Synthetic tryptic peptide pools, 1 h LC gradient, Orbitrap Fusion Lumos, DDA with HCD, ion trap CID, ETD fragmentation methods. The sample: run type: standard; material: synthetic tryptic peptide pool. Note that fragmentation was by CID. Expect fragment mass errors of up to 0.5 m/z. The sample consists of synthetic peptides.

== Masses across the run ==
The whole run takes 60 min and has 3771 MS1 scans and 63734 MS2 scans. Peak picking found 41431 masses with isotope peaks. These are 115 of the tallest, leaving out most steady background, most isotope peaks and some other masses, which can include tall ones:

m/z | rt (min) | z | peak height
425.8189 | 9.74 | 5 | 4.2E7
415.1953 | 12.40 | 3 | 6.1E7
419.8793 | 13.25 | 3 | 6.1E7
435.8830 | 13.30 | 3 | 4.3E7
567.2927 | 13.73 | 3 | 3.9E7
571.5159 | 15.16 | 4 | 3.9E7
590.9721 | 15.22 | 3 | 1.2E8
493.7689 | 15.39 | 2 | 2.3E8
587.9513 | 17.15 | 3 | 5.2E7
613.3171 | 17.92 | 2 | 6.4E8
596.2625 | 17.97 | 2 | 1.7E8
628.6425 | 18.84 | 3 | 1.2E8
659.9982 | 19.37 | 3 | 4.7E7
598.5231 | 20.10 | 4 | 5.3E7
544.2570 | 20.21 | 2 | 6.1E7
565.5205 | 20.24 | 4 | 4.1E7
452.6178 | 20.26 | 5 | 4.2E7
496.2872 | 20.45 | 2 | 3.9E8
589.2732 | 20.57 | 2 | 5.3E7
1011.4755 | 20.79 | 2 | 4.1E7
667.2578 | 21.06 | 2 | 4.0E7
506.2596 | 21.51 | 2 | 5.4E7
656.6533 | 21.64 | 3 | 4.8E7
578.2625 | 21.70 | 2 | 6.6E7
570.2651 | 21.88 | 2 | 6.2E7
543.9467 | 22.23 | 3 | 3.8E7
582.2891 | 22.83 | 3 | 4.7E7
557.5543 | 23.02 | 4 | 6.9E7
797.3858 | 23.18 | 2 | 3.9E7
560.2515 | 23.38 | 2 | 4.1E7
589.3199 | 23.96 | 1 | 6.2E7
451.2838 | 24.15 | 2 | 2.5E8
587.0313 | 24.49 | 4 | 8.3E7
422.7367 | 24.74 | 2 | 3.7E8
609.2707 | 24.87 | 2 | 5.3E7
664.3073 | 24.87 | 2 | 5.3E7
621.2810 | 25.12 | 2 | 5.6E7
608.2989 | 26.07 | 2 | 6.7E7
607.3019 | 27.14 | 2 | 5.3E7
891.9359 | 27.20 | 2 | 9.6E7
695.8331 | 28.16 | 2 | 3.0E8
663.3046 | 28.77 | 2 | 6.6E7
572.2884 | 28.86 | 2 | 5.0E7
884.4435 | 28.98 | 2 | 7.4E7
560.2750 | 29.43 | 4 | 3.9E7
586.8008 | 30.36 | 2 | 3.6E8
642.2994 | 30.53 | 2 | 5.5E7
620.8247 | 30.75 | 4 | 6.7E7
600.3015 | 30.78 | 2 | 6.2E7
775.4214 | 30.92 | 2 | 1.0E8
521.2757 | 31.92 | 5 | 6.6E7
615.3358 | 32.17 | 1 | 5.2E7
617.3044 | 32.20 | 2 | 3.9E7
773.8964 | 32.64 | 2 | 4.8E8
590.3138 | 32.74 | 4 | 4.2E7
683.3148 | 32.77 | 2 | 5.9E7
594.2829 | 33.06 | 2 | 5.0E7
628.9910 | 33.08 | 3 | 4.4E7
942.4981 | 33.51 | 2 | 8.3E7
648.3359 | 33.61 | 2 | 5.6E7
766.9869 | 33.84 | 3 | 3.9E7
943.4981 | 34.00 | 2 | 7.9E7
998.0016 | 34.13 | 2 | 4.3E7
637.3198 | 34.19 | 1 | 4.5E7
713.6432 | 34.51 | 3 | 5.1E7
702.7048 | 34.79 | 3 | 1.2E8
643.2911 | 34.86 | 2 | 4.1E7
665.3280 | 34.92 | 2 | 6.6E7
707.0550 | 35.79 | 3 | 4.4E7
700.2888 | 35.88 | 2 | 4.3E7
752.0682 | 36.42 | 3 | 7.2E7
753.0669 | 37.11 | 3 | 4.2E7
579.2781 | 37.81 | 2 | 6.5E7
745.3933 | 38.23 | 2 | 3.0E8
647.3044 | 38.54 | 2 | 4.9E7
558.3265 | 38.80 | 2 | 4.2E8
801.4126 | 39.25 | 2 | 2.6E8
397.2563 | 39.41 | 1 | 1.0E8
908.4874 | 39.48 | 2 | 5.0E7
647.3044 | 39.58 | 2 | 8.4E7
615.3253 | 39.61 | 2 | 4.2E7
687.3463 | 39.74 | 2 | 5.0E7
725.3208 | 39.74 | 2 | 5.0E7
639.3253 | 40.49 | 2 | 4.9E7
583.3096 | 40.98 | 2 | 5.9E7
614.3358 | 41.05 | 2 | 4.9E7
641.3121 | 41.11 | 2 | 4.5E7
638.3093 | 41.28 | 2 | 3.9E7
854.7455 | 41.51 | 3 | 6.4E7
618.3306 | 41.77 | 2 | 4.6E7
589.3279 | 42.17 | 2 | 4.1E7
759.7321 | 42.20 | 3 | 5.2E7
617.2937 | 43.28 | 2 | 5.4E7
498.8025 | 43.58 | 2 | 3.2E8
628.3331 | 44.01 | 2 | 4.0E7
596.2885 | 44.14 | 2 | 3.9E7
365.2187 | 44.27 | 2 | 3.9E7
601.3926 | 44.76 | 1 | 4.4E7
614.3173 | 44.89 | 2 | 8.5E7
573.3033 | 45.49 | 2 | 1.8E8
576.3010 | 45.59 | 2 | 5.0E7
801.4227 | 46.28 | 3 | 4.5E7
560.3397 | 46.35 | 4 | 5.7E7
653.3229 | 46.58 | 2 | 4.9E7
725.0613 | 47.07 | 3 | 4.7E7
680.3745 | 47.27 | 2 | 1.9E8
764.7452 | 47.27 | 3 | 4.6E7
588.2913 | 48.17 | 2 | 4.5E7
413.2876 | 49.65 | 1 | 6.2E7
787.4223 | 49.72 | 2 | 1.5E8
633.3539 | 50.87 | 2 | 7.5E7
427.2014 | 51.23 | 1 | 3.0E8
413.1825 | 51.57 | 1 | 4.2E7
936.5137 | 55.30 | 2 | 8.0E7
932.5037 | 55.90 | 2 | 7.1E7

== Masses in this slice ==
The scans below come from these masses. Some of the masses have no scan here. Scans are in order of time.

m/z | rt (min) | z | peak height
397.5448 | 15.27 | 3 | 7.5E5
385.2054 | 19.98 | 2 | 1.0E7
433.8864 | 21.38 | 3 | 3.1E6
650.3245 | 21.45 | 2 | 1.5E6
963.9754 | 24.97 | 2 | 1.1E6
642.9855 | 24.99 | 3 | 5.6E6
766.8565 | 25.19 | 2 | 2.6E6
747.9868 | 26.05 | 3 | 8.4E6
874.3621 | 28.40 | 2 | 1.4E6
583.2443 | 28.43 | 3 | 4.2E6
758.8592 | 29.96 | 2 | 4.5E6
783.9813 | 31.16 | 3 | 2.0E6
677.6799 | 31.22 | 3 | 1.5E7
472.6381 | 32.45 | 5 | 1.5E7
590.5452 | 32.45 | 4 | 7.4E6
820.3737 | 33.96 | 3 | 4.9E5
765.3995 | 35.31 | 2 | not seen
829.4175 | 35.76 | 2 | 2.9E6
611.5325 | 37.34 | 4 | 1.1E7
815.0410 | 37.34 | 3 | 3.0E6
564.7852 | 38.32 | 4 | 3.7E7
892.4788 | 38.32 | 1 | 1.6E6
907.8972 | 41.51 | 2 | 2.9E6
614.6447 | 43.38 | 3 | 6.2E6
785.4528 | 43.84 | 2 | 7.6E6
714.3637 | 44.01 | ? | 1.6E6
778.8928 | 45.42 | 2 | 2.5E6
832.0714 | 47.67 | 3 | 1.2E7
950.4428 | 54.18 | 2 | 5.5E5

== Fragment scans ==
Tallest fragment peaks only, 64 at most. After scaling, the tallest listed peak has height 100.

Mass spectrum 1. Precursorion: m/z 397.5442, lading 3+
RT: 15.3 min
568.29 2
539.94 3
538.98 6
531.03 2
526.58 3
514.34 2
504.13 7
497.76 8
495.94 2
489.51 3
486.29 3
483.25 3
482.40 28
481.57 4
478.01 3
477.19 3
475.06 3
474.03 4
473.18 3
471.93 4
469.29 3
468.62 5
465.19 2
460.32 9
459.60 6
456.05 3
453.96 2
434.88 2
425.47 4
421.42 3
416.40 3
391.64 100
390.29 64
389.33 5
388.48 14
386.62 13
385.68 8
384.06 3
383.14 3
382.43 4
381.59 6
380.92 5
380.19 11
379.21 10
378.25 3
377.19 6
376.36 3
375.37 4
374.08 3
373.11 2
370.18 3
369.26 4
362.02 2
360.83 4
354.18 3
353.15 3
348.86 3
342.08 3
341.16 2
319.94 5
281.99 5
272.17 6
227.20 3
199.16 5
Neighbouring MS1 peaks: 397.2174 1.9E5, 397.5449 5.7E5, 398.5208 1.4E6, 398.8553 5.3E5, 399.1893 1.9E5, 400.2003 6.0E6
Hits: unidentified

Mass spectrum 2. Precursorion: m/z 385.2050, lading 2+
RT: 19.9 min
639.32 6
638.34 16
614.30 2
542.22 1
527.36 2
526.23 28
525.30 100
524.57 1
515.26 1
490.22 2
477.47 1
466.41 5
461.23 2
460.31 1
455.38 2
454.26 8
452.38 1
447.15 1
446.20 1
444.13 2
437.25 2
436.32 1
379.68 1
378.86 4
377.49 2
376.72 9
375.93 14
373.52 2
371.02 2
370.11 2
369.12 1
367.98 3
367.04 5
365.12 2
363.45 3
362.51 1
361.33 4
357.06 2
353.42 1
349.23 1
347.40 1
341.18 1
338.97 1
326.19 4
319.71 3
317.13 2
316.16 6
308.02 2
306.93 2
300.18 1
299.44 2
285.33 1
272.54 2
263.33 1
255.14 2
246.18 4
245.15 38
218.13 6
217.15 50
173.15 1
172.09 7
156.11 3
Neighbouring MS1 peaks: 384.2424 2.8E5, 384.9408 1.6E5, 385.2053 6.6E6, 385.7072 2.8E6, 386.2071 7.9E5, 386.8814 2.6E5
Hits: {"MLAQAVH": "99%"}
Annotation:
| m/z | ion |
|---|---|
| 156.11 | y1+ |
| 326.19 | y3+ |
| 454.26 | y4+ |
| 525.30 | y5+ |
| 638.34 | y6+ |
| 319.71 | y6++ |
| 245.15 | b2+ |
| 316.16 | b3+ |
| 437.25 | y4-NH3+ |
| 217.15 | a2+ |
| 375.93 | precursor-H2O++ |
| 455.38 | y4+ isotope |
| 526.23 | y5+ isotope |
| 639.32 | y6+ isotope |

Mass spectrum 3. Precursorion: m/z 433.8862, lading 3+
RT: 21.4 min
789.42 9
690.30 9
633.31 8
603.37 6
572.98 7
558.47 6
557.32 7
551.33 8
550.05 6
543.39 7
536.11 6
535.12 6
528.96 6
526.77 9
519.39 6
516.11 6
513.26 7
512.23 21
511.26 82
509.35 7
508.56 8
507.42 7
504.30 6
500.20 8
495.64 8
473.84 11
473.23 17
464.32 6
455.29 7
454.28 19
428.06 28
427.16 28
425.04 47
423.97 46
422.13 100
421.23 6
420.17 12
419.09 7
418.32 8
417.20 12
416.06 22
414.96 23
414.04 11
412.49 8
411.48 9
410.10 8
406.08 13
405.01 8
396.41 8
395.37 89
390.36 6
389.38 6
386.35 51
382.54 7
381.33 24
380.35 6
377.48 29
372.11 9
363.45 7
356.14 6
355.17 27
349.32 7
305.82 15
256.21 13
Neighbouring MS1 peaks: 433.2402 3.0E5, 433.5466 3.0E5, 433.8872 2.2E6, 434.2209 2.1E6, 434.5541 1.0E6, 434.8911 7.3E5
Hits: {"FRDPSSVGVAQH": "99%"}
Annotation:
| m/z | ion |
|---|---|
| 355.17 | y3+ |
| 454.28 | y4+ |
| 511.26 | y5+ |
| 256.21 | y5++ |
| 305.82 | y6++ |
| 349.32 | y7++ |
| 516.11 | b4+ |
| 603.37 | b5+ |
| 690.30 | b6+ |
| 789.42 | b7+ |
| 395.37 | b7++ |
| 423.97 | b8++ |
| 473.23 | b9++ |
| 572.98 | b11++ |
| 386.35 | b7-H2O++ |
| 356.14 | y3+ isotope |
| 455.29 | y4+ isotope |
| 512.23 | y5+ isotope |

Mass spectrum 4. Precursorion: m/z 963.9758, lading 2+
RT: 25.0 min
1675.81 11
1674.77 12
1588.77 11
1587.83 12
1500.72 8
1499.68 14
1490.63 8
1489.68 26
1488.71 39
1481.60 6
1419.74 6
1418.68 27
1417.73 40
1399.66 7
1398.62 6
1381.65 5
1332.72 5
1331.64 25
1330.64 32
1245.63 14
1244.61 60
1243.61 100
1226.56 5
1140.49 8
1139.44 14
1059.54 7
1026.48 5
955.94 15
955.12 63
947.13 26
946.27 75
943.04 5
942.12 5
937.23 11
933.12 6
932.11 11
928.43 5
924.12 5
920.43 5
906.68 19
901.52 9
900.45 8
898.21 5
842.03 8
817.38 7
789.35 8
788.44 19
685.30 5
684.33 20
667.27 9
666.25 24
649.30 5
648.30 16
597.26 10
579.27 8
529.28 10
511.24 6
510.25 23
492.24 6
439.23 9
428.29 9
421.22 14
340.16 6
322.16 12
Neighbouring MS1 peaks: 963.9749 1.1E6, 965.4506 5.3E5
Hits: {"DHSVASSPSSAISTATPSPK": "99%"}
Annotation:
| m/z | ion |
|---|---|
| 428.29 | y4+ |
| 529.28 | y5+ |
| 788.44 | y8+ |
| 901.52 | y9+ |
| 1059.54 | y11+ |
| 1243.61 | y13+ |
| 1330.64 | y14+ |
| 1417.73 | y15+ |
| 1488.71 | y16+ |
| 1587.83 | y17+ |
| 1674.77 | y18+ |
| 906.68 | y19++ |
| 340.16 | b3+ |
| 439.23 | b4+ |
| 510.25 | b5+ |
| 597.26 | b6+ |
| 684.33 | b7+ |
| 1026.48 | b11+ |
| 1139.44 | b12+ |
| 1398.62 | b15+ |
| 1499.68 | b16+ |
| 1399.66 | y15-H2O+ |
| 322.16 | b3-H2O+ |
| 421.22 | b4-H2O+ |
| 492.24 | b5-H2O+ |
| 579.27 | b6-H2O+ |
| 666.25 | b7-H2O+ |
| 937.23 | b10-H2O+ |
| 1381.65 | b15-NH3+ |
| 1481.60 | b16-H2O+ |
| 955.12 | precursor-H2O++ |
| 667.27 | b7-H2O+ isotope |
| 685.30 | b7+ isotope |
| 789.35 | y8+ isotope |
| 1140.49 | b12+ isotope |
| 1244.61 | y13+ isotope |
| 1331.64 | y14+ isotope |
| 1418.68 | y15+ isotope |
| 1489.68 | y16+ isotope |
| 1500.72 | b16+ isotope |
| 1588.77 | y17+ isotope |
| 1675.81 | y18+ isotope |

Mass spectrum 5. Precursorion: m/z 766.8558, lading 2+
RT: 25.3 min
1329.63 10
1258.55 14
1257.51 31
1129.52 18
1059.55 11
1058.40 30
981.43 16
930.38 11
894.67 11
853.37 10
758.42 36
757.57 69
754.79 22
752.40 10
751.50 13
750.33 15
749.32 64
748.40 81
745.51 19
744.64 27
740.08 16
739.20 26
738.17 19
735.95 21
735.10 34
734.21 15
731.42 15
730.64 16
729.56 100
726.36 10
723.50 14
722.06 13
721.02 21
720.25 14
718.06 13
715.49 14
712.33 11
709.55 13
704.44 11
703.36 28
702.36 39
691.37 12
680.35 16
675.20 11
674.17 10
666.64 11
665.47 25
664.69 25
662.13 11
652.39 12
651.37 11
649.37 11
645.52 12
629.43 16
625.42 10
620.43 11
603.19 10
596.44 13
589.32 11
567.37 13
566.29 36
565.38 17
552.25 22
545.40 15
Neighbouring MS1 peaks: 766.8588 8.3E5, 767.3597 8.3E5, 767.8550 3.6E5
Hits: {"SFM[+15.9949]AVKSYQAQAEG": "99%"}
Annotation:
| m/z | ion |
|---|---|
| 603.19 | y6+ |
| 853.37 | y8+ |
| 981.43 | y9+ |
| 723.50 | y13++ |
| 552.25 | b5+ |
| 680.35 | b6+ |
| 930.38 | b8+ |
| 1058.40 | b9+ |
| 1129.52 | b10+ |
| 1257.51 | b11+ |
| 729.56 | b13++ |
| 652.39 | a6+ |
| 757.57 | precursor-H2O++ |
| 1059.55 | b9+ isotope |
| 1258.55 | b11+ isotope |

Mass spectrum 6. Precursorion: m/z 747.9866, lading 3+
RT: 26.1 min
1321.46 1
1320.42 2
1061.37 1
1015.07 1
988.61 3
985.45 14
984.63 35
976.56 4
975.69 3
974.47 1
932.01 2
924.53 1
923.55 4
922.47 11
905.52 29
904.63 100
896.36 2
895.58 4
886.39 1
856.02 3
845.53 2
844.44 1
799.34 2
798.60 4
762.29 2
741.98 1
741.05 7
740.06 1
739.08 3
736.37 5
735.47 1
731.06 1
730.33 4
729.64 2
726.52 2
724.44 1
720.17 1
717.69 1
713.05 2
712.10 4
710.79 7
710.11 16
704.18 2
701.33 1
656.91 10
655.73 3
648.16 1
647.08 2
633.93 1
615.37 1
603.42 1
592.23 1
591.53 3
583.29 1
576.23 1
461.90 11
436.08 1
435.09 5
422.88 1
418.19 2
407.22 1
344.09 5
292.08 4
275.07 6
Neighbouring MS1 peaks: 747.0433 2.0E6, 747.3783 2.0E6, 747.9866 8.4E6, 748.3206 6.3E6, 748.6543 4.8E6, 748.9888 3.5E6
Hits: {"GGC[+57.0215]C[+57.0215]PDDGLEC[+57.0215]VPTGQHQVR": "99%"}
Annotation:
| m/z | ion |
|---|---|
| 922.47 | y8+ |
| 461.90 | y8++ |
| 591.53 | y10++ |
| 655.73 | y11++ |
| 741.05 | y13++ |
| 798.60 | y14++ |
| 856.02 | y15++ |
| 904.63 | y16++ |
| 984.63 | y17++ |
| 656.91 | y17+++ |
| 710.11 | y18+++ |
| 275.07 | b3+ |
| 435.09 | b4+ |
| 1320.42 | b12+ |
| 895.58 | y16-H2O++ |
| 436.08 | b4+ isotope |
| 923.55 | y8+ isotope |
| 1321.46 | b12+ isotope |

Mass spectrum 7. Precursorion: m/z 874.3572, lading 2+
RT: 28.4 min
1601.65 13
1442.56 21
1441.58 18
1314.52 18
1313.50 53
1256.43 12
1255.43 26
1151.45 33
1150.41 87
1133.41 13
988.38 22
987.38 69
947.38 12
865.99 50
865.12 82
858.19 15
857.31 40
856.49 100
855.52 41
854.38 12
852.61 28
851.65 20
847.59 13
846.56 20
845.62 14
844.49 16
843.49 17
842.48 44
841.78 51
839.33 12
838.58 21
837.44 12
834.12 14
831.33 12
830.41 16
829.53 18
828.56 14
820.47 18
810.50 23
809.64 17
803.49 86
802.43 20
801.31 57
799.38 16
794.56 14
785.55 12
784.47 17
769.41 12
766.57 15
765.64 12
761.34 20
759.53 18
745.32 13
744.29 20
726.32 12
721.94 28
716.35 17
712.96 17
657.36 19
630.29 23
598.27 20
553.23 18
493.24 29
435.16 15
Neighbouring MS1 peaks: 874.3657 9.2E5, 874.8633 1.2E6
Hits: {"AAYEYYDAGNHWC[+57.0215]K": "90%"}
Annotation:
| m/z | ion |
|---|---|
| 493.24 | y3+ |
| 630.29 | y4+ |
| 744.29 | y5+ |
| 801.31 | y6+ |
| 987.38 | y8+ |
| 1150.41 | y9+ |
| 1313.50 | y10+ |
| 657.36 | y10++ |
| 1442.56 | y11+ |
| 721.94 | y11++ |
| 803.49 | y12++ |
| 435.16 | b4+ |
| 598.27 | b5+ |
| 761.34 | b6+ |
| 947.38 | b8+ |
| 1255.43 | b11+ |
| 1441.58 | b12+ |
| 1601.65 | b13+ |
| 726.32 | y5-H2O+ |
| 854.38 | y7-H2O+ |
| 1133.41 | y9-NH3+ |
| 865.12 | precursor-H2O++ |
| 802.43 | y6+ isotope |
| 988.38 | y8+ isotope |
| 1151.45 | y9+ isotope |
| 1256.43 | b11+ isotope |
| 1314.52 | y10+ isotope |

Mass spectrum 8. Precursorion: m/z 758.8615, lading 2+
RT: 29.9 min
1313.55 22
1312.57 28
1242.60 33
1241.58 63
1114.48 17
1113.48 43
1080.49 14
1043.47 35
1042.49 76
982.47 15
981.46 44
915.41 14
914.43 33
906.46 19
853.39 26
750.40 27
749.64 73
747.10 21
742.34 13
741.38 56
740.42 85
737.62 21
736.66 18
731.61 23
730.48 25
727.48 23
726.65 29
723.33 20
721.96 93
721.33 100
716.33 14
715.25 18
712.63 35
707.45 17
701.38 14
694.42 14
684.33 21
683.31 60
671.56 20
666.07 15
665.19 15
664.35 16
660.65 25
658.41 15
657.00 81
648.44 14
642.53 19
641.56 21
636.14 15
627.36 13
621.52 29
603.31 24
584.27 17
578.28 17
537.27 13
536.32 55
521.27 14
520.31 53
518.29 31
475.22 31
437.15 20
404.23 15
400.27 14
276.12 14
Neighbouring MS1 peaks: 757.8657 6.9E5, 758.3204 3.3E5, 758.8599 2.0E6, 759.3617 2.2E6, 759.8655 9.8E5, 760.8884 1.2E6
Against scan 5, the neutral mass is about 15.99 Da lighter. Recurring here: that scan's y6+, y8+ and y9+. Moved by the same mass: scan 5's b5+ to 536.32, b6+ to 664.35, b8+ to 914.43, b9+ to 1042.49, b10+ to 1113.48.
Hits: {"SFMAVKSYQAQAEG": "99%"}
Annotation:
| m/z | ion |
|---|---|
| 276.12 | y3+ |
| 404.23 | y4+ |
| 475.22 | y5+ |
| 603.31 | y6+ |
| 853.39 | y8+ |
| 981.46 | y9+ |
| 1080.49 | y10+ |
| 715.25 | y13++ |
| 437.15 | b4+ |
| 536.32 | b5+ |
| 664.35 | b6+ |
| 914.43 | b8+ |
| 1042.49 | b9+ |
| 1113.48 | b10+ |
| 1241.58 | b11+ |
| 1312.57 | b12+ |
| 657.00 | b12++ |
| 721.33 | b13++ |
| 518.29 | b5-H2O+ |
| 749.64 | precursor-H2O++ |
| 537.27 | b5+ isotope |
| 915.41 | b8+ isotope |
| 982.47 | y9+ isotope |
| 1043.47 | b9+ isotope |
| 1114.48 | b10+ isotope |
| 1242.60 | b11+ isotope |
| 1313.55 | b12+ isotope |

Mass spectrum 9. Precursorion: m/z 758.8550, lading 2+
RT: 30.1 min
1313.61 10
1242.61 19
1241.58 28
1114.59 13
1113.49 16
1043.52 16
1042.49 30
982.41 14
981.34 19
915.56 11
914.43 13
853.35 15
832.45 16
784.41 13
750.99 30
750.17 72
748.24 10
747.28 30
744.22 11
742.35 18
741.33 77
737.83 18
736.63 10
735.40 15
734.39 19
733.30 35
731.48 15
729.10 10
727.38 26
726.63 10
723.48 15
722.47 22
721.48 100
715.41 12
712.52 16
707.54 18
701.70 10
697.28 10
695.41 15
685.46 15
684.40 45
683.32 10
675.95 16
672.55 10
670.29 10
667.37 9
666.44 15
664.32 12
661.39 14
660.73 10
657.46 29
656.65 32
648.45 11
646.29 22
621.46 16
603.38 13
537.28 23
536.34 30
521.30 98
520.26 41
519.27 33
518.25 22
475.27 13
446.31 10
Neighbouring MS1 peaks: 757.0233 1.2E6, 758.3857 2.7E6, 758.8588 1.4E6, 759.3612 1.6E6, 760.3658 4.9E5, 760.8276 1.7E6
The same precursor as scan 8 and at about the same time. Shared peaks include scan 8's b10+, b11+, b13++, y5+, y6+, y8+, y9+ and y13++.
Hits: {"SFMAVKSYQAQAEG": "90%"}
Annotation:
| m/z | ion |
|---|---|
| 475.27 | y5+ |
| 603.38 | y6+ |
| 853.35 | y8+ |
| 981.34 | y9+ |
| 715.41 | y13++ |
| 536.34 | b5+ |
| 664.32 | b6+ |
| 914.43 | b8+ |
| 1042.49 | b9+ |
| 1113.49 | b10+ |
| 1241.58 | b11+ |
| 721.48 | b13++ |
| 518.25 | b5-H2O+ |
| 646.29 | b6-H2O+ |
| 733.30 | b7-H2O+ |
| 750.17 | precursor-H2O++ |
| 734.39 | b7-H2O+ isotope |
| 982.41 | y9+ isotope |
| 1043.52 | b9+ isotope |
| 1114.59 | b10+ isotope |
| 1242.61 | b11+ isotope |

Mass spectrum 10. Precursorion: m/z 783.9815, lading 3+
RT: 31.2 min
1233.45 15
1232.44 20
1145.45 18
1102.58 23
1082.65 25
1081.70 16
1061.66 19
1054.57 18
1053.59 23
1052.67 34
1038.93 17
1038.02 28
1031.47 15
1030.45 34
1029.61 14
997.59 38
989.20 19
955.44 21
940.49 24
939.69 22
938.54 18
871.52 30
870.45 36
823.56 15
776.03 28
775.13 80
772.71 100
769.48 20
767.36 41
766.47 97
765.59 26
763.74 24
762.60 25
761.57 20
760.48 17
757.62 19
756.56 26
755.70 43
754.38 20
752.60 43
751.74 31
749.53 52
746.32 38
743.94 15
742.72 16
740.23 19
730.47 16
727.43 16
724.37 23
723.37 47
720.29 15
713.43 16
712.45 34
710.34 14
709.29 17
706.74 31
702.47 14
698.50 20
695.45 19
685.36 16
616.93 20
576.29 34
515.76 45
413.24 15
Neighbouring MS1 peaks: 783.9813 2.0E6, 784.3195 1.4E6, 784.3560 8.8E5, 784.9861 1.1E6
Hits: {"NNQDHSVC[+57.0215]YSDC[+57.0215]FFYHEK": "99%"}
Annotation:
| m/z | ion |
|---|---|
| 413.24 | y3+ |
| 576.29 | y4+ |
| 723.37 | y5+ |
| 870.45 | y6+ |
| 1030.45 | y7+ |
| 515.76 | y7++ |
| 1145.45 | y8+ |
| 1232.44 | y9+ |
| 616.93 | y9++ |
| 698.50 | y10++ |
| 997.59 | y15++ |
| 1061.66 | y16++ |
| 746.32 | y17+++ |
| 955.44 | b8+ |
| 1038.02 | b16++ |
| 1102.58 | b17++ |
| 724.37 | y5+ isotope |
| 1031.47 | y7+ isotope |
| 1233.45 | y9+ isotope |

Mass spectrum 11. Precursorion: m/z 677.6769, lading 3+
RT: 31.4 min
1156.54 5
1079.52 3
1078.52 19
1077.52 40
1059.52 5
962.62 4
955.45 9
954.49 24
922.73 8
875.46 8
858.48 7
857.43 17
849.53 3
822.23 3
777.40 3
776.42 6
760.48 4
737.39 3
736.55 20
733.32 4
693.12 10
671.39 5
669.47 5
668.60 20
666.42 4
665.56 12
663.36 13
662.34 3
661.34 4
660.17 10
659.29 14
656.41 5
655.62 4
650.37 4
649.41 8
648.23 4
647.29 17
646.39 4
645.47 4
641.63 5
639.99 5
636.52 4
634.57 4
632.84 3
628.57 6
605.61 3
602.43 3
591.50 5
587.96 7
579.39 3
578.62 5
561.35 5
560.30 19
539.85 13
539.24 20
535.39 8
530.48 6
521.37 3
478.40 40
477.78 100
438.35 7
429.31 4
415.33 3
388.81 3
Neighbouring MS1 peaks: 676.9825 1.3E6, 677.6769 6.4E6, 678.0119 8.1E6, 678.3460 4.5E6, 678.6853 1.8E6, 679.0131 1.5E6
Hits: {"PEEHAVLVSDPPLSPSSNR": "99%"}
Annotation:
| m/z | ion |
|---|---|
| 560.30 | y5+ |
| 647.29 | y6+ |
| 760.48 | y7+ |
| 857.43 | y8+ |
| 954.49 | y9+ |
| 477.78 | y9++ |
| 535.39 | y10++ |
| 663.36 | b6+ |
| 776.42 | b7+ |
| 875.46 | b8+ |
| 962.62 | b9+ |
| 1077.52 | b10+ |
| 539.24 | b10++ |
| 587.96 | b11++ |
| 636.52 | b12++ |
| 693.12 | b13++ |
| 736.55 | b14++ |
| 1059.52 | b10-H2O+ |
| 561.35 | y5+ isotope |
| 648.23 | y6+ isotope |
| 777.40 | b7+ isotope |
| 858.48 | y8+ isotope |
| 955.45 | y9+ isotope |
| 1078.52 | b10+ isotope |

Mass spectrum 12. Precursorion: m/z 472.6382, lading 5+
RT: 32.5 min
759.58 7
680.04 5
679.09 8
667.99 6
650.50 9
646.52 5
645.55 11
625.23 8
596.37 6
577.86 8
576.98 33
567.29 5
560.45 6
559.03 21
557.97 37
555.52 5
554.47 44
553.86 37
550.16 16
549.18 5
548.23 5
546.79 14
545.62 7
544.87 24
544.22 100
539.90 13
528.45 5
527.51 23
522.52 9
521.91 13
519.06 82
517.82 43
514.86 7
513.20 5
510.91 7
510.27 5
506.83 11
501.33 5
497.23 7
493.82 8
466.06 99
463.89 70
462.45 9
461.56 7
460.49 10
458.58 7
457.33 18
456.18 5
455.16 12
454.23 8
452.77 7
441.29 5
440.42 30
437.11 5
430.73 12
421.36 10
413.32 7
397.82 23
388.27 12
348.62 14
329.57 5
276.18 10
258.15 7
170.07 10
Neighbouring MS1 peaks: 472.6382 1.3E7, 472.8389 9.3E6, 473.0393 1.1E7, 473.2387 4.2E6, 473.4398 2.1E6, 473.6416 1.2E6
Hits: {"WTAQGHANHGFVVEVAHLEEK": "99%"}
Annotation:
| m/z | ion |
|---|---|
| 276.18 | y2+ |
| 527.51 | y9++ |
| 576.98 | y10++ |
| 650.50 | y11++ |
| 679.09 | y12++ |
| 544.22 | b5+ |
| 258.15 | y2-H2O+ |
| 388.27 | y3-NH3+ |
| 521.91 | b10-H2O++ |

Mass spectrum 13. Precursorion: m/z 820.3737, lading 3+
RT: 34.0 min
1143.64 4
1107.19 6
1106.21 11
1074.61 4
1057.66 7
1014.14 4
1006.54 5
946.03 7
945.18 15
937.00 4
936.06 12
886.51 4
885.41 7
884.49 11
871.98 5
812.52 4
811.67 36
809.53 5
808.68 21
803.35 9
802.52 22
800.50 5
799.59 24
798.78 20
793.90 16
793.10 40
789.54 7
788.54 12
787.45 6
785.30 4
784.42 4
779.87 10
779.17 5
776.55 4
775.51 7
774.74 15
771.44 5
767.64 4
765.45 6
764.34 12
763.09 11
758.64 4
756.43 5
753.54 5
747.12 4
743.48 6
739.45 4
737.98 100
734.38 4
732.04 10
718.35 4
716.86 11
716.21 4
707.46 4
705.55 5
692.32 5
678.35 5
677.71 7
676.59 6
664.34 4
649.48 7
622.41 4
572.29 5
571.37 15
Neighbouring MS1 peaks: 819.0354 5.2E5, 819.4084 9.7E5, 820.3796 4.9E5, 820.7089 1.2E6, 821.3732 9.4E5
Hits: {"FTPSHM[+15.9949]FWNC[+57.0215]NHPTDVPSIR": "90%"}
Annotation:
| m/z | ion |
|---|---|
| 571.37 | y5+ |
| 787.45 | y7+ |
| 884.49 | y8+ |
| 798.78 | y13++ |
| 1106.21 | y18++ |
| 737.98 | y18+++ |
| 788.54 | b12++ |
| 945.18 | b15++ |
| 936.06 | b15-H2O++ |
| 572.29 | y5+ isotope |
| 885.41 | y8+ isotope |

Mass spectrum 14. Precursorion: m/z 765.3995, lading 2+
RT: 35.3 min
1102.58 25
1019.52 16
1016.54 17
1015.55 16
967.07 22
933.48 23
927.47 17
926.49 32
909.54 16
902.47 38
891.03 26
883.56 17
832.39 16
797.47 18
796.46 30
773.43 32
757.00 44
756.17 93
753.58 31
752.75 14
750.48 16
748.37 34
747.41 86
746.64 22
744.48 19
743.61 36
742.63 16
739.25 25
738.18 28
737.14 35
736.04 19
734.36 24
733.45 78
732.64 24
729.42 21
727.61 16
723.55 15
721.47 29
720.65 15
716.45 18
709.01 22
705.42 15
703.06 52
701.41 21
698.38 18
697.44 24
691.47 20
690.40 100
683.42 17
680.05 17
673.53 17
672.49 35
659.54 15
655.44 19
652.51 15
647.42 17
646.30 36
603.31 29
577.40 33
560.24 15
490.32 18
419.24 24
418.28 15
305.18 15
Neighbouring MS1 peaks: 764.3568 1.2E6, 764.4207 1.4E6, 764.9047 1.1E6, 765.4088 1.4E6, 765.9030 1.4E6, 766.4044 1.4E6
Hits: {"TPASASLEGLAQTAGR": "90%"}
Annotation:
| m/z | ion |
|---|---|
| 603.31 | y6+ |
| 716.45 | y7+ |
| 773.43 | y8+ |
| 902.47 | y9+ |
| 1015.55 | y10+ |
| 1102.58 | y11+ |
| 909.54 | b10-H2O+ |
| 729.42 | a8+ |
| 756.17 | precursor-H2O++ |

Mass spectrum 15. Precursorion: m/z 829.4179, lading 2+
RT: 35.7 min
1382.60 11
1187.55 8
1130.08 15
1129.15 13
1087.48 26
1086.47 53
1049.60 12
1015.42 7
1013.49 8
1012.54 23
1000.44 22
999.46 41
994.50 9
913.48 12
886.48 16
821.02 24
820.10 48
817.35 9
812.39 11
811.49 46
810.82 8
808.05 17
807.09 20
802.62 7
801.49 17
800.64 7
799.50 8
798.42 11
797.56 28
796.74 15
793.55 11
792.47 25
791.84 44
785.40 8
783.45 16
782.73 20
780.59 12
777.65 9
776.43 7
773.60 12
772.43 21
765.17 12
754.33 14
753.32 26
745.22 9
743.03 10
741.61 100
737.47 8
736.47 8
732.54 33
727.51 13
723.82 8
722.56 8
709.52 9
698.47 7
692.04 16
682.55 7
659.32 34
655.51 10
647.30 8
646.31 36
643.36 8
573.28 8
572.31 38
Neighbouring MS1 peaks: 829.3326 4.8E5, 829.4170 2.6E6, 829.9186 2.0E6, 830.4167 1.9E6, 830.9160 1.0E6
Hits: {"HFSVTAEGGLSPAQVTG": "99%"}
Annotation:
| m/z | ion |
|---|---|
| 659.32 | y7+ |
| 886.48 | y10+ |
| 1015.42 | y11+ |
| 1086.47 | y12+ |
| 1187.55 | y13+ |
| 643.36 | b6+ |
| 999.46 | b10+ |
| 1382.60 | b14+ |
| 741.61 | b15++ |
| 791.84 | b16++ |
| 572.31 | y6+ or b5+ |
| 772.43 | y8+ or b7+ |
| 820.10 | precursor-H2O++ |
| 1000.44 | b10+ isotope |
| 1087.48 | y12+ isotope |

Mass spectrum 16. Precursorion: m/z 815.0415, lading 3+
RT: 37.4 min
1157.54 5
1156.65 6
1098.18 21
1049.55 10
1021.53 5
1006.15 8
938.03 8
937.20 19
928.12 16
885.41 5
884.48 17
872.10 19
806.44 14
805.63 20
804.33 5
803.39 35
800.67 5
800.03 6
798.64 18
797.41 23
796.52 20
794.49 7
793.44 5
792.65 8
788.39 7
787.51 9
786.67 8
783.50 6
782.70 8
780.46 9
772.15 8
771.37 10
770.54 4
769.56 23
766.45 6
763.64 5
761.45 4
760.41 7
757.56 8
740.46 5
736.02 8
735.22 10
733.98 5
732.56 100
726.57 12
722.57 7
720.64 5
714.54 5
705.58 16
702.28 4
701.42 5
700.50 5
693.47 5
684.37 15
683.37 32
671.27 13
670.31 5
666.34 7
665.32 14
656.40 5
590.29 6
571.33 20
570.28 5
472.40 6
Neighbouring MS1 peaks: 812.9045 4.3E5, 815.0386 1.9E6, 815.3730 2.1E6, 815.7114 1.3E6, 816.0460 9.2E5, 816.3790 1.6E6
Against scan 13, this peptide measures about 16.00 Da lighter. Recurring here: that scan's y5+, y7+ and y8+. Shifted by that mass, divided by the ion's charge: scan 13's b12++ to 780.46, y18++ to 1098.18, y18+++ to 732.56.
Hits: {"FTPSHMFWNC[+57.0215]NHPTDVPSIR": "99%"}
Annotation:
| m/z | ion |
|---|---|
| 472.40 | y4+ |
| 571.33 | y5+ |
| 787.51 | y7+ |
| 884.48 | y8+ |
| 1021.53 | y9+ |
| 705.58 | y12++ |
| 872.10 | y14++ |
| 1006.15 | y16++ |
| 671.27 | y16+++ |
| 1049.55 | y17++ |
| 1098.18 | y18++ |
| 732.56 | y18+++ |
| 570.28 | b5+ |
| 701.42 | b6+ |
| 780.46 | b12++ |
| 683.37 | b6-H2O+ |
| 771.37 | b12-H2O++ |
| 937.20 | b15++ or y15++ |
| 684.37 | b6-H2O+ isotope |
| 885.41 | y8+ isotope |

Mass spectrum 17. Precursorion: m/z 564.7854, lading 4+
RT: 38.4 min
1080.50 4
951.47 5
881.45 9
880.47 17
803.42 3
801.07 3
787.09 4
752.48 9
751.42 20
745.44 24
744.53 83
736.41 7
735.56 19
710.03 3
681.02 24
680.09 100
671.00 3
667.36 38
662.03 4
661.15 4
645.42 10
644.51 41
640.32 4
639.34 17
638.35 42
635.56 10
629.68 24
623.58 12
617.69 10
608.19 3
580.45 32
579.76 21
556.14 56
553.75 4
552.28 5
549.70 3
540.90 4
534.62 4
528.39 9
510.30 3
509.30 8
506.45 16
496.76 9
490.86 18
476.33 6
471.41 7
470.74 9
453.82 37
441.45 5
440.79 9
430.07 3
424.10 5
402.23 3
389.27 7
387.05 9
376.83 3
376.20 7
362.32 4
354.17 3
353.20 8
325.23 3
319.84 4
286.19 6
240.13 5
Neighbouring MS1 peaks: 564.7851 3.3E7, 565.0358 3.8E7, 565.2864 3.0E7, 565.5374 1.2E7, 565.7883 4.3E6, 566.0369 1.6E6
Hits: {"EQIRELEAEFAHHNYLTR": "75%", "EQLRELEAEFAHHNYLTR": "20%"}
Annotation (top candidate):
| m/z | ion |
|---|---|
| 389.27 | y3+ |
| 552.28 | y4+ |
| 803.42 | y6+ |
| 402.23 | y6++ |
| 470.74 | y7++ |
| 506.45 | y8++ |
| 579.76 | y9++ |
| 387.05 | y9+++ |
| 644.51 | y10++ |
| 680.09 | y11++ |
| 453.82 | y11+++ |
| 744.53 | y12++ |
| 496.76 | y12+++ |
| 801.07 | y13++ |
| 629.68 | y15+++ |
| 667.36 | y16+++ |
| 549.70 | b9++ |
| 635.56 | y10-H2O++ |
| 735.56 | y12-H2O++ |
| 240.13 | b2-H2O+ |
| 353.20 | b3-H2O+ |
| 509.30 | b4-H2O+ |
| 638.35 | b5-H2O+ |
| 751.42 | b6-H2O+ |
| 880.47 | b7-H2O+ |
| 951.47 | b8-H2O+ |
| 1080.50 | b9-H2O+ |
| 623.58 | b10++ or b15+++ |
| 752.48 | b6-H2O+ isotope |

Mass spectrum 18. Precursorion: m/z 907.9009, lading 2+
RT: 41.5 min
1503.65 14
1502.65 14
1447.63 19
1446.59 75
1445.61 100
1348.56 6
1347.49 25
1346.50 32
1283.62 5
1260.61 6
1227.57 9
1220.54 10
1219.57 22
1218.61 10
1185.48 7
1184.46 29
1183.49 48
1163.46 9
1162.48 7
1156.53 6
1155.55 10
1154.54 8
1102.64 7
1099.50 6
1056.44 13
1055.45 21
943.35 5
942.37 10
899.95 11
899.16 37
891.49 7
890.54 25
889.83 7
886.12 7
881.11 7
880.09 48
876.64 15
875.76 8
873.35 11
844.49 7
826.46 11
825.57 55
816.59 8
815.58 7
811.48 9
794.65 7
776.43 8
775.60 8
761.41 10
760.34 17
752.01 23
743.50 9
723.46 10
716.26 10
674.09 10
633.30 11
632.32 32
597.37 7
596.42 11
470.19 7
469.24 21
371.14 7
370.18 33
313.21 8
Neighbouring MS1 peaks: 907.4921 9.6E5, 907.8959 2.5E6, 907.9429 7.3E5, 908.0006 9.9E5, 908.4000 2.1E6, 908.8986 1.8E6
Hits: {"AFAEHC[+57.0215]PELQYVGFM[+15.9949]": "99%"}
Annotation:
| m/z | ion |
|---|---|
| 313.21 | y2+ |
| 370.18 | y3+ |
| 469.24 | y4+ |
| 632.32 | y5+ |
| 760.34 | y6+ |
| 873.35 | y7+ |
| 1099.50 | y9+ |
| 716.26 | b6+ |
| 942.37 | b8+ |
| 1055.45 | b9+ |
| 1183.49 | b10+ |
| 1346.50 | b11+ |
| 1445.61 | b12+ |
| 723.46 | b12++ |
| 1502.65 | b13+ |
| 752.01 | b13++ |
| 825.57 | b14++ |
| 1155.55 | a10+ |
| 899.16 | precursor-H2O++ |
| 371.14 | y3+ isotope |
| 470.19 | y4+ isotope |
| 633.30 | y5+ isotope |
| 761.41 | y6+ isotope |
| 943.35 | b8+ isotope |
| 1056.44 | b9+ isotope |
| 1184.46 | b10+ isotope |
| 1347.49 | b11+ isotope |
| 1446.59 | b12+ isotope |
| 1503.65 | b13+ isotope |

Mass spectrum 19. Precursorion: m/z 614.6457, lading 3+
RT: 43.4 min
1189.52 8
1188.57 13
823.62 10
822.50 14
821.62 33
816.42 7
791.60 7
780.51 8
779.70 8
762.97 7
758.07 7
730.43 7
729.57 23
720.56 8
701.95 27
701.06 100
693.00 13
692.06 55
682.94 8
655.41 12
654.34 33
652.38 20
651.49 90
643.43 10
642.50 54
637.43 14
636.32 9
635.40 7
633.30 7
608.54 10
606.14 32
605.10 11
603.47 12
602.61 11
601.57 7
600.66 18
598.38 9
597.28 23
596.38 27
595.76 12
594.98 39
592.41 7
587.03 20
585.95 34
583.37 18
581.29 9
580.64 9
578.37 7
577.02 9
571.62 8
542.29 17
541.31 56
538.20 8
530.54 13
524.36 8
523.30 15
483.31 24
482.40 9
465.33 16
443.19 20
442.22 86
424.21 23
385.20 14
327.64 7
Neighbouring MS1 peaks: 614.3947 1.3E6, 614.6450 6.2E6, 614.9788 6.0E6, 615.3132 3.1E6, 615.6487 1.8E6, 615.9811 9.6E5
Hits: {"SISFHPSGDFILVGTQH": "99%"}
Annotation:
| m/z | ion |
|---|---|
| 385.20 | y3+ |
| 442.22 | y4+ |
| 541.31 | y5+ |
| 654.34 | y6+ |
| 327.64 | y6++ |
| 821.62 | y15++ |
| 538.20 | b10++ |
| 1188.57 | b11+ |
| 594.98 | b11++ |
| 651.49 | b12++ |
| 701.06 | b13++ |
| 729.57 | b14++ |
| 424.21 | y4-H2O+ |
| 523.30 | y5-H2O+ |
| 637.43 | y6-NH3+ |
| 578.37 | y11-H2O++ |
| 642.50 | b12-H2O++ |
| 692.06 | b13-H2O++ |
| 720.56 | b14-H2O++ |
| 585.95 | y16+++ or b11-H2O++ |
| 636.32 | y6-H2O+ or y12++ |
| 443.19 | y4+ isotope |
| 542.29 | y5+ isotope |
| 655.41 | y6+ isotope |
| 1189.52 | b11+ isotope |

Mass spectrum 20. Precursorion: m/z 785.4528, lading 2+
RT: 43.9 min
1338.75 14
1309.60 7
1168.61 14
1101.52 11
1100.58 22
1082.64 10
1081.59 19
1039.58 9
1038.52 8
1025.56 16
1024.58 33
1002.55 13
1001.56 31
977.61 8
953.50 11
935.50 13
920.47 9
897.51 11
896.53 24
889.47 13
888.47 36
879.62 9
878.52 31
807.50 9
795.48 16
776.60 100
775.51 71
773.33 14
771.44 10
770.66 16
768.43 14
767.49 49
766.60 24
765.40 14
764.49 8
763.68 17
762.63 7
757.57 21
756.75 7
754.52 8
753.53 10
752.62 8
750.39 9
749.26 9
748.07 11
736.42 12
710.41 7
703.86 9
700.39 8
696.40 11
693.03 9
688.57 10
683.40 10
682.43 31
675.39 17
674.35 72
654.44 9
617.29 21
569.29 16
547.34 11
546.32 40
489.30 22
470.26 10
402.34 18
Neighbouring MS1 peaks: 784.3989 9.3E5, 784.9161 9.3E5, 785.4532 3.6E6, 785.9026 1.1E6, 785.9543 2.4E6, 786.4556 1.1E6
Hits: {"VAGEIVLITGAGSGLGR": "99%"}
Annotation:
| m/z | ion |
|---|---|
| 402.34 | y4+ |
| 489.30 | y5+ |
| 546.32 | y6+ |
| 617.29 | y7+ |
| 674.35 | y8+ |
| 775.51 | y9+ |
| 888.47 | y10+ |
| 1001.56 | y11+ |
| 1100.58 | y12+ |
| 700.39 | y15++ |
| 470.26 | b5+ |
| 569.29 | b6+ |
| 682.43 | b7+ |
| 795.48 | b8+ |
| 896.53 | b9+ |
| 953.50 | b10+ |
| 1024.58 | b11+ |
| 1081.59 | b12+ |
| 1168.61 | b13+ |
| 1338.75 | b15+ |
| 878.52 | b9-H2O+ |
| 935.50 | b10-H2O+ |
| 654.44 | a7+ |
| 776.60 | precursor-H2O++ |
| 547.34 | y6+ isotope |
| 675.39 | y8+ isotope |
| 683.40 | b7+ isotope |
| 879.62 | b9-H2O+ isotope |
| 889.47 | y10+ isotope |
| 897.51 | b9+ isotope |
| 1002.55 | y11+ isotope |
| 1025.56 | b11+ isotope |
| 1101.52 | y12+ isotope |

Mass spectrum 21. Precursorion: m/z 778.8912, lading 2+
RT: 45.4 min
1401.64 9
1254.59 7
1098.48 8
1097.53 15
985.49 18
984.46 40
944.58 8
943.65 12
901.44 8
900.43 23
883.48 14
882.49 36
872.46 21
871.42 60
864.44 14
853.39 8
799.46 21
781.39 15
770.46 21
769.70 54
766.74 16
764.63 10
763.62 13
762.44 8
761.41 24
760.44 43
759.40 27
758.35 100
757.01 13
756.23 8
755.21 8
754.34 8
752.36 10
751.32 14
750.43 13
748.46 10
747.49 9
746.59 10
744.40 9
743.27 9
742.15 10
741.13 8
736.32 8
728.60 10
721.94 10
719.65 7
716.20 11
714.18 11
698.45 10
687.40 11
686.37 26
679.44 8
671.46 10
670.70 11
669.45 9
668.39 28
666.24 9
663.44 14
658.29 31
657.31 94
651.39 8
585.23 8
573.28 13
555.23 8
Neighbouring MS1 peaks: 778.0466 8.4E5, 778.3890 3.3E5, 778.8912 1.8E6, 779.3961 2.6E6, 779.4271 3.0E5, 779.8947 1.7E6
Hits: {"TPTC[+57.0215]LLLTPEGAFH": "99%"}
Annotation:
| m/z | ion |
|---|---|
| 657.31 | y6+ |
| 758.35 | y7+ |
| 871.42 | y8+ |
| 984.46 | y9+ |
| 1097.53 | y10+ |
| 728.60 | y13++ |
| 573.28 | b5+ |
| 686.37 | b6+ |
| 799.46 | b7+ |
| 900.43 | b8+ |
| 1254.59 | b12+ |
| 1401.64 | b13+ |
| 853.39 | y8-H2O+ |
| 719.65 | y13-H2O++ |
| 555.23 | b5-H2O+ |
| 668.39 | b6-H2O+ |
| 781.39 | b7-H2O+ |
| 882.49 | b8-H2O+ |
| 769.70 | precursor-H2O++ |
| 658.29 | y6+ isotope |
| 669.45 | b6-H2O+ isotope |
| 687.40 | b6+ isotope |
| 759.40 | y7+ isotope |
| 872.46 | y8+ isotope |
| 883.48 | b8-H2O+ isotope |
| 901.44 | b8+ isotope |
| 985.49 | y9+ isotope |
| 1098.48 | y10+ isotope |

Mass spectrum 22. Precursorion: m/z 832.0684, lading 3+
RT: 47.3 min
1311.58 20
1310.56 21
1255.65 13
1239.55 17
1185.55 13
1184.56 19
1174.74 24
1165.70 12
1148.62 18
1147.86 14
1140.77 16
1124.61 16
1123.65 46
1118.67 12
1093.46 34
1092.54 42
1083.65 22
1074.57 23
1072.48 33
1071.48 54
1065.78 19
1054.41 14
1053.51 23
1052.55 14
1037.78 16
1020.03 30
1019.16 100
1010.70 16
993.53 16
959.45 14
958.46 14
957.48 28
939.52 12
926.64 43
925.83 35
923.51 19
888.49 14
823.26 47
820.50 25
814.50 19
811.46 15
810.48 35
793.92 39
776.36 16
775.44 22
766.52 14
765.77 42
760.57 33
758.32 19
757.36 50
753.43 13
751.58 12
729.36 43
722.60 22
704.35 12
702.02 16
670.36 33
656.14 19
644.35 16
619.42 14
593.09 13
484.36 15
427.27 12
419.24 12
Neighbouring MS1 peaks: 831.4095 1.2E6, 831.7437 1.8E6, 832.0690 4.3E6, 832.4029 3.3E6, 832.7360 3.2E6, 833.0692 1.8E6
Hits: {"DVDKWSFDVFALNEASGEHSLK": "99%"}
Annotation:
| m/z | ion |
|---|---|
| 484.36 | y4+ |
| 670.36 | y6+ |
| 757.36 | y7+ |
| 957.48 | y9+ |
| 1071.48 | y10+ |
| 1184.56 | y11+ |
| 593.09 | y11++ |
| 1255.65 | y12+ |
| 702.02 | y13++ |
| 751.58 | y14++ |
| 925.83 | y17++ |
| 1019.16 | y18++ |
| 1140.77 | y20++ |
| 793.92 | y21+++ |
| 644.35 | b5+ |
| 993.53 | b8+ |
| 1092.54 | b9+ |
| 1239.55 | b10+ |
| 1310.56 | b11+ |
| 656.14 | b11++ |
| 1174.74 | b21++ |
| 1053.51 | y10-H2O+ |
| 1165.70 | b21-H2O++ |
| 758.32 | y7+ isotope |
| 958.46 | y9+ isotope |
| 1054.41 | y10-H2O+ isotope |
| 1072.48 | y10+ isotope |
| 1093.46 | b9+ isotope |
| 1185.55 | y11+ isotope |
| 1311.58 | b11+ isotope |

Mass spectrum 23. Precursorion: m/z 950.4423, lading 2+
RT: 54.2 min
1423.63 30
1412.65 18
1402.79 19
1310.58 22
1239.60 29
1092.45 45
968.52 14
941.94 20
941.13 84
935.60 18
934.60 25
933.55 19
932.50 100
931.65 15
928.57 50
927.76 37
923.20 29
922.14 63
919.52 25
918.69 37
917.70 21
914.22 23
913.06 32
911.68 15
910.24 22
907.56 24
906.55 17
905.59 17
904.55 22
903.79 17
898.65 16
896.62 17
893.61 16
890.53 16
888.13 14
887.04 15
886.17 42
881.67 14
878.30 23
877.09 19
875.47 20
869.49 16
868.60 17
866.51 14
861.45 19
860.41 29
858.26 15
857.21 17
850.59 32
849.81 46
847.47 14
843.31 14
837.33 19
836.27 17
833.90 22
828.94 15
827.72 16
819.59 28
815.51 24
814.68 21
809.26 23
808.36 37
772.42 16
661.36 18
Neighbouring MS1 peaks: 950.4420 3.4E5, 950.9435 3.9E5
Compared with scan 22, this peptide measures about 594.31 Da lighter. Shared peaks include scan 22's b9+, b10+ and b11+. Moved by the same mass: that scan's y12+ to 661.36 (y7+ here).
Hits: {"DVDKWSFDVFALNEASG": "99%"}
Annotation:
| m/z | ion |
|---|---|
| 661.36 | y7+ |
| 808.36 | y8+ |
| 907.56 | y9+ |
| 878.30 | b7+ |
| 1092.45 | b9+ |
| 1239.60 | b10+ |
| 1310.58 | b11+ |
| 1423.63 | b12+ |
| 913.06 | b16++ |
| 860.41 | b7-H2O+ |
| 941.13 | precursor-H2O++ |
| 809.26 | y8+ isotope |

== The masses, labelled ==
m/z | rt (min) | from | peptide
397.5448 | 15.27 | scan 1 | unassigned
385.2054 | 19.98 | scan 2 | MLAQAVH
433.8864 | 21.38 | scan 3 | FRDPSSVGVAQH
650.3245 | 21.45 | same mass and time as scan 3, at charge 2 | FRDPSSVGVAQH
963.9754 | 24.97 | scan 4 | DHSVASSPSSAISTATPSPK
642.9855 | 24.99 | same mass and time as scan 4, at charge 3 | DHSVASSPSSAISTATPSPK
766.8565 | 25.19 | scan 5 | SFM[+15.9949]AVKSYQAQAEG
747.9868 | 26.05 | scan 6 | GGC[+57.0215]C[+57.0215]PDDGLEC[+57.0215]VPTGQHQVR
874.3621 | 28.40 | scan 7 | AAYEYYDAGNHWC[+57.0215]K
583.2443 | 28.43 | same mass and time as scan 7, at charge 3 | AAYEYYDAGNHWC[+57.0215]K
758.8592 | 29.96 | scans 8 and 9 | SFMAVKSYQAQAEG
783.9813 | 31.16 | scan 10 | NNQDHSVC[+57.0215]YSDC[+57.0215]FFYHEK
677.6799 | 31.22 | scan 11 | PEEHAVLVSDPPLSPSSNR
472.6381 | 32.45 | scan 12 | WTAQGHANHGFVVEVAHLEEK
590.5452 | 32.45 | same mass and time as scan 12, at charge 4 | WTAQGHANHGFVVEVAHLEEK
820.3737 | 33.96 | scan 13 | FTPSHM[+15.9949]FWNC[+57.0215]NHPTDVPSIR
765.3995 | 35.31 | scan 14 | TPASASLEGLAQTAGR
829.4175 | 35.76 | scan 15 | HFSVTAEGGLSPAQVTG
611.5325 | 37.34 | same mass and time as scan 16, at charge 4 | FTPSHMFWNC[+57.0215]NHPTDVPSIR
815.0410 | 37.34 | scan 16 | FTPSHMFWNC[+57.0215]NHPTDVPSIR
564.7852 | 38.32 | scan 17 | EQIRELEAEFAHHNYLTR (I or L uncertain)
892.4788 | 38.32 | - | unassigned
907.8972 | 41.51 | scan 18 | AFAEHC[+57.0215]PELQYVGFM[+15.9949]
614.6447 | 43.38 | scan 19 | SISFHPSGDFILVGTQH
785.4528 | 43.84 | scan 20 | VAGEIVLITGAGSGLGR
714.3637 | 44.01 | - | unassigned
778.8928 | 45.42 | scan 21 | TPTC[+57.0215]LLLTPEGAFH
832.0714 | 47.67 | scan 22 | DVDKWSFDVFALNEASGEHSLK
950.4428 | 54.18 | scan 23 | DVDKWSFDVFALNEASG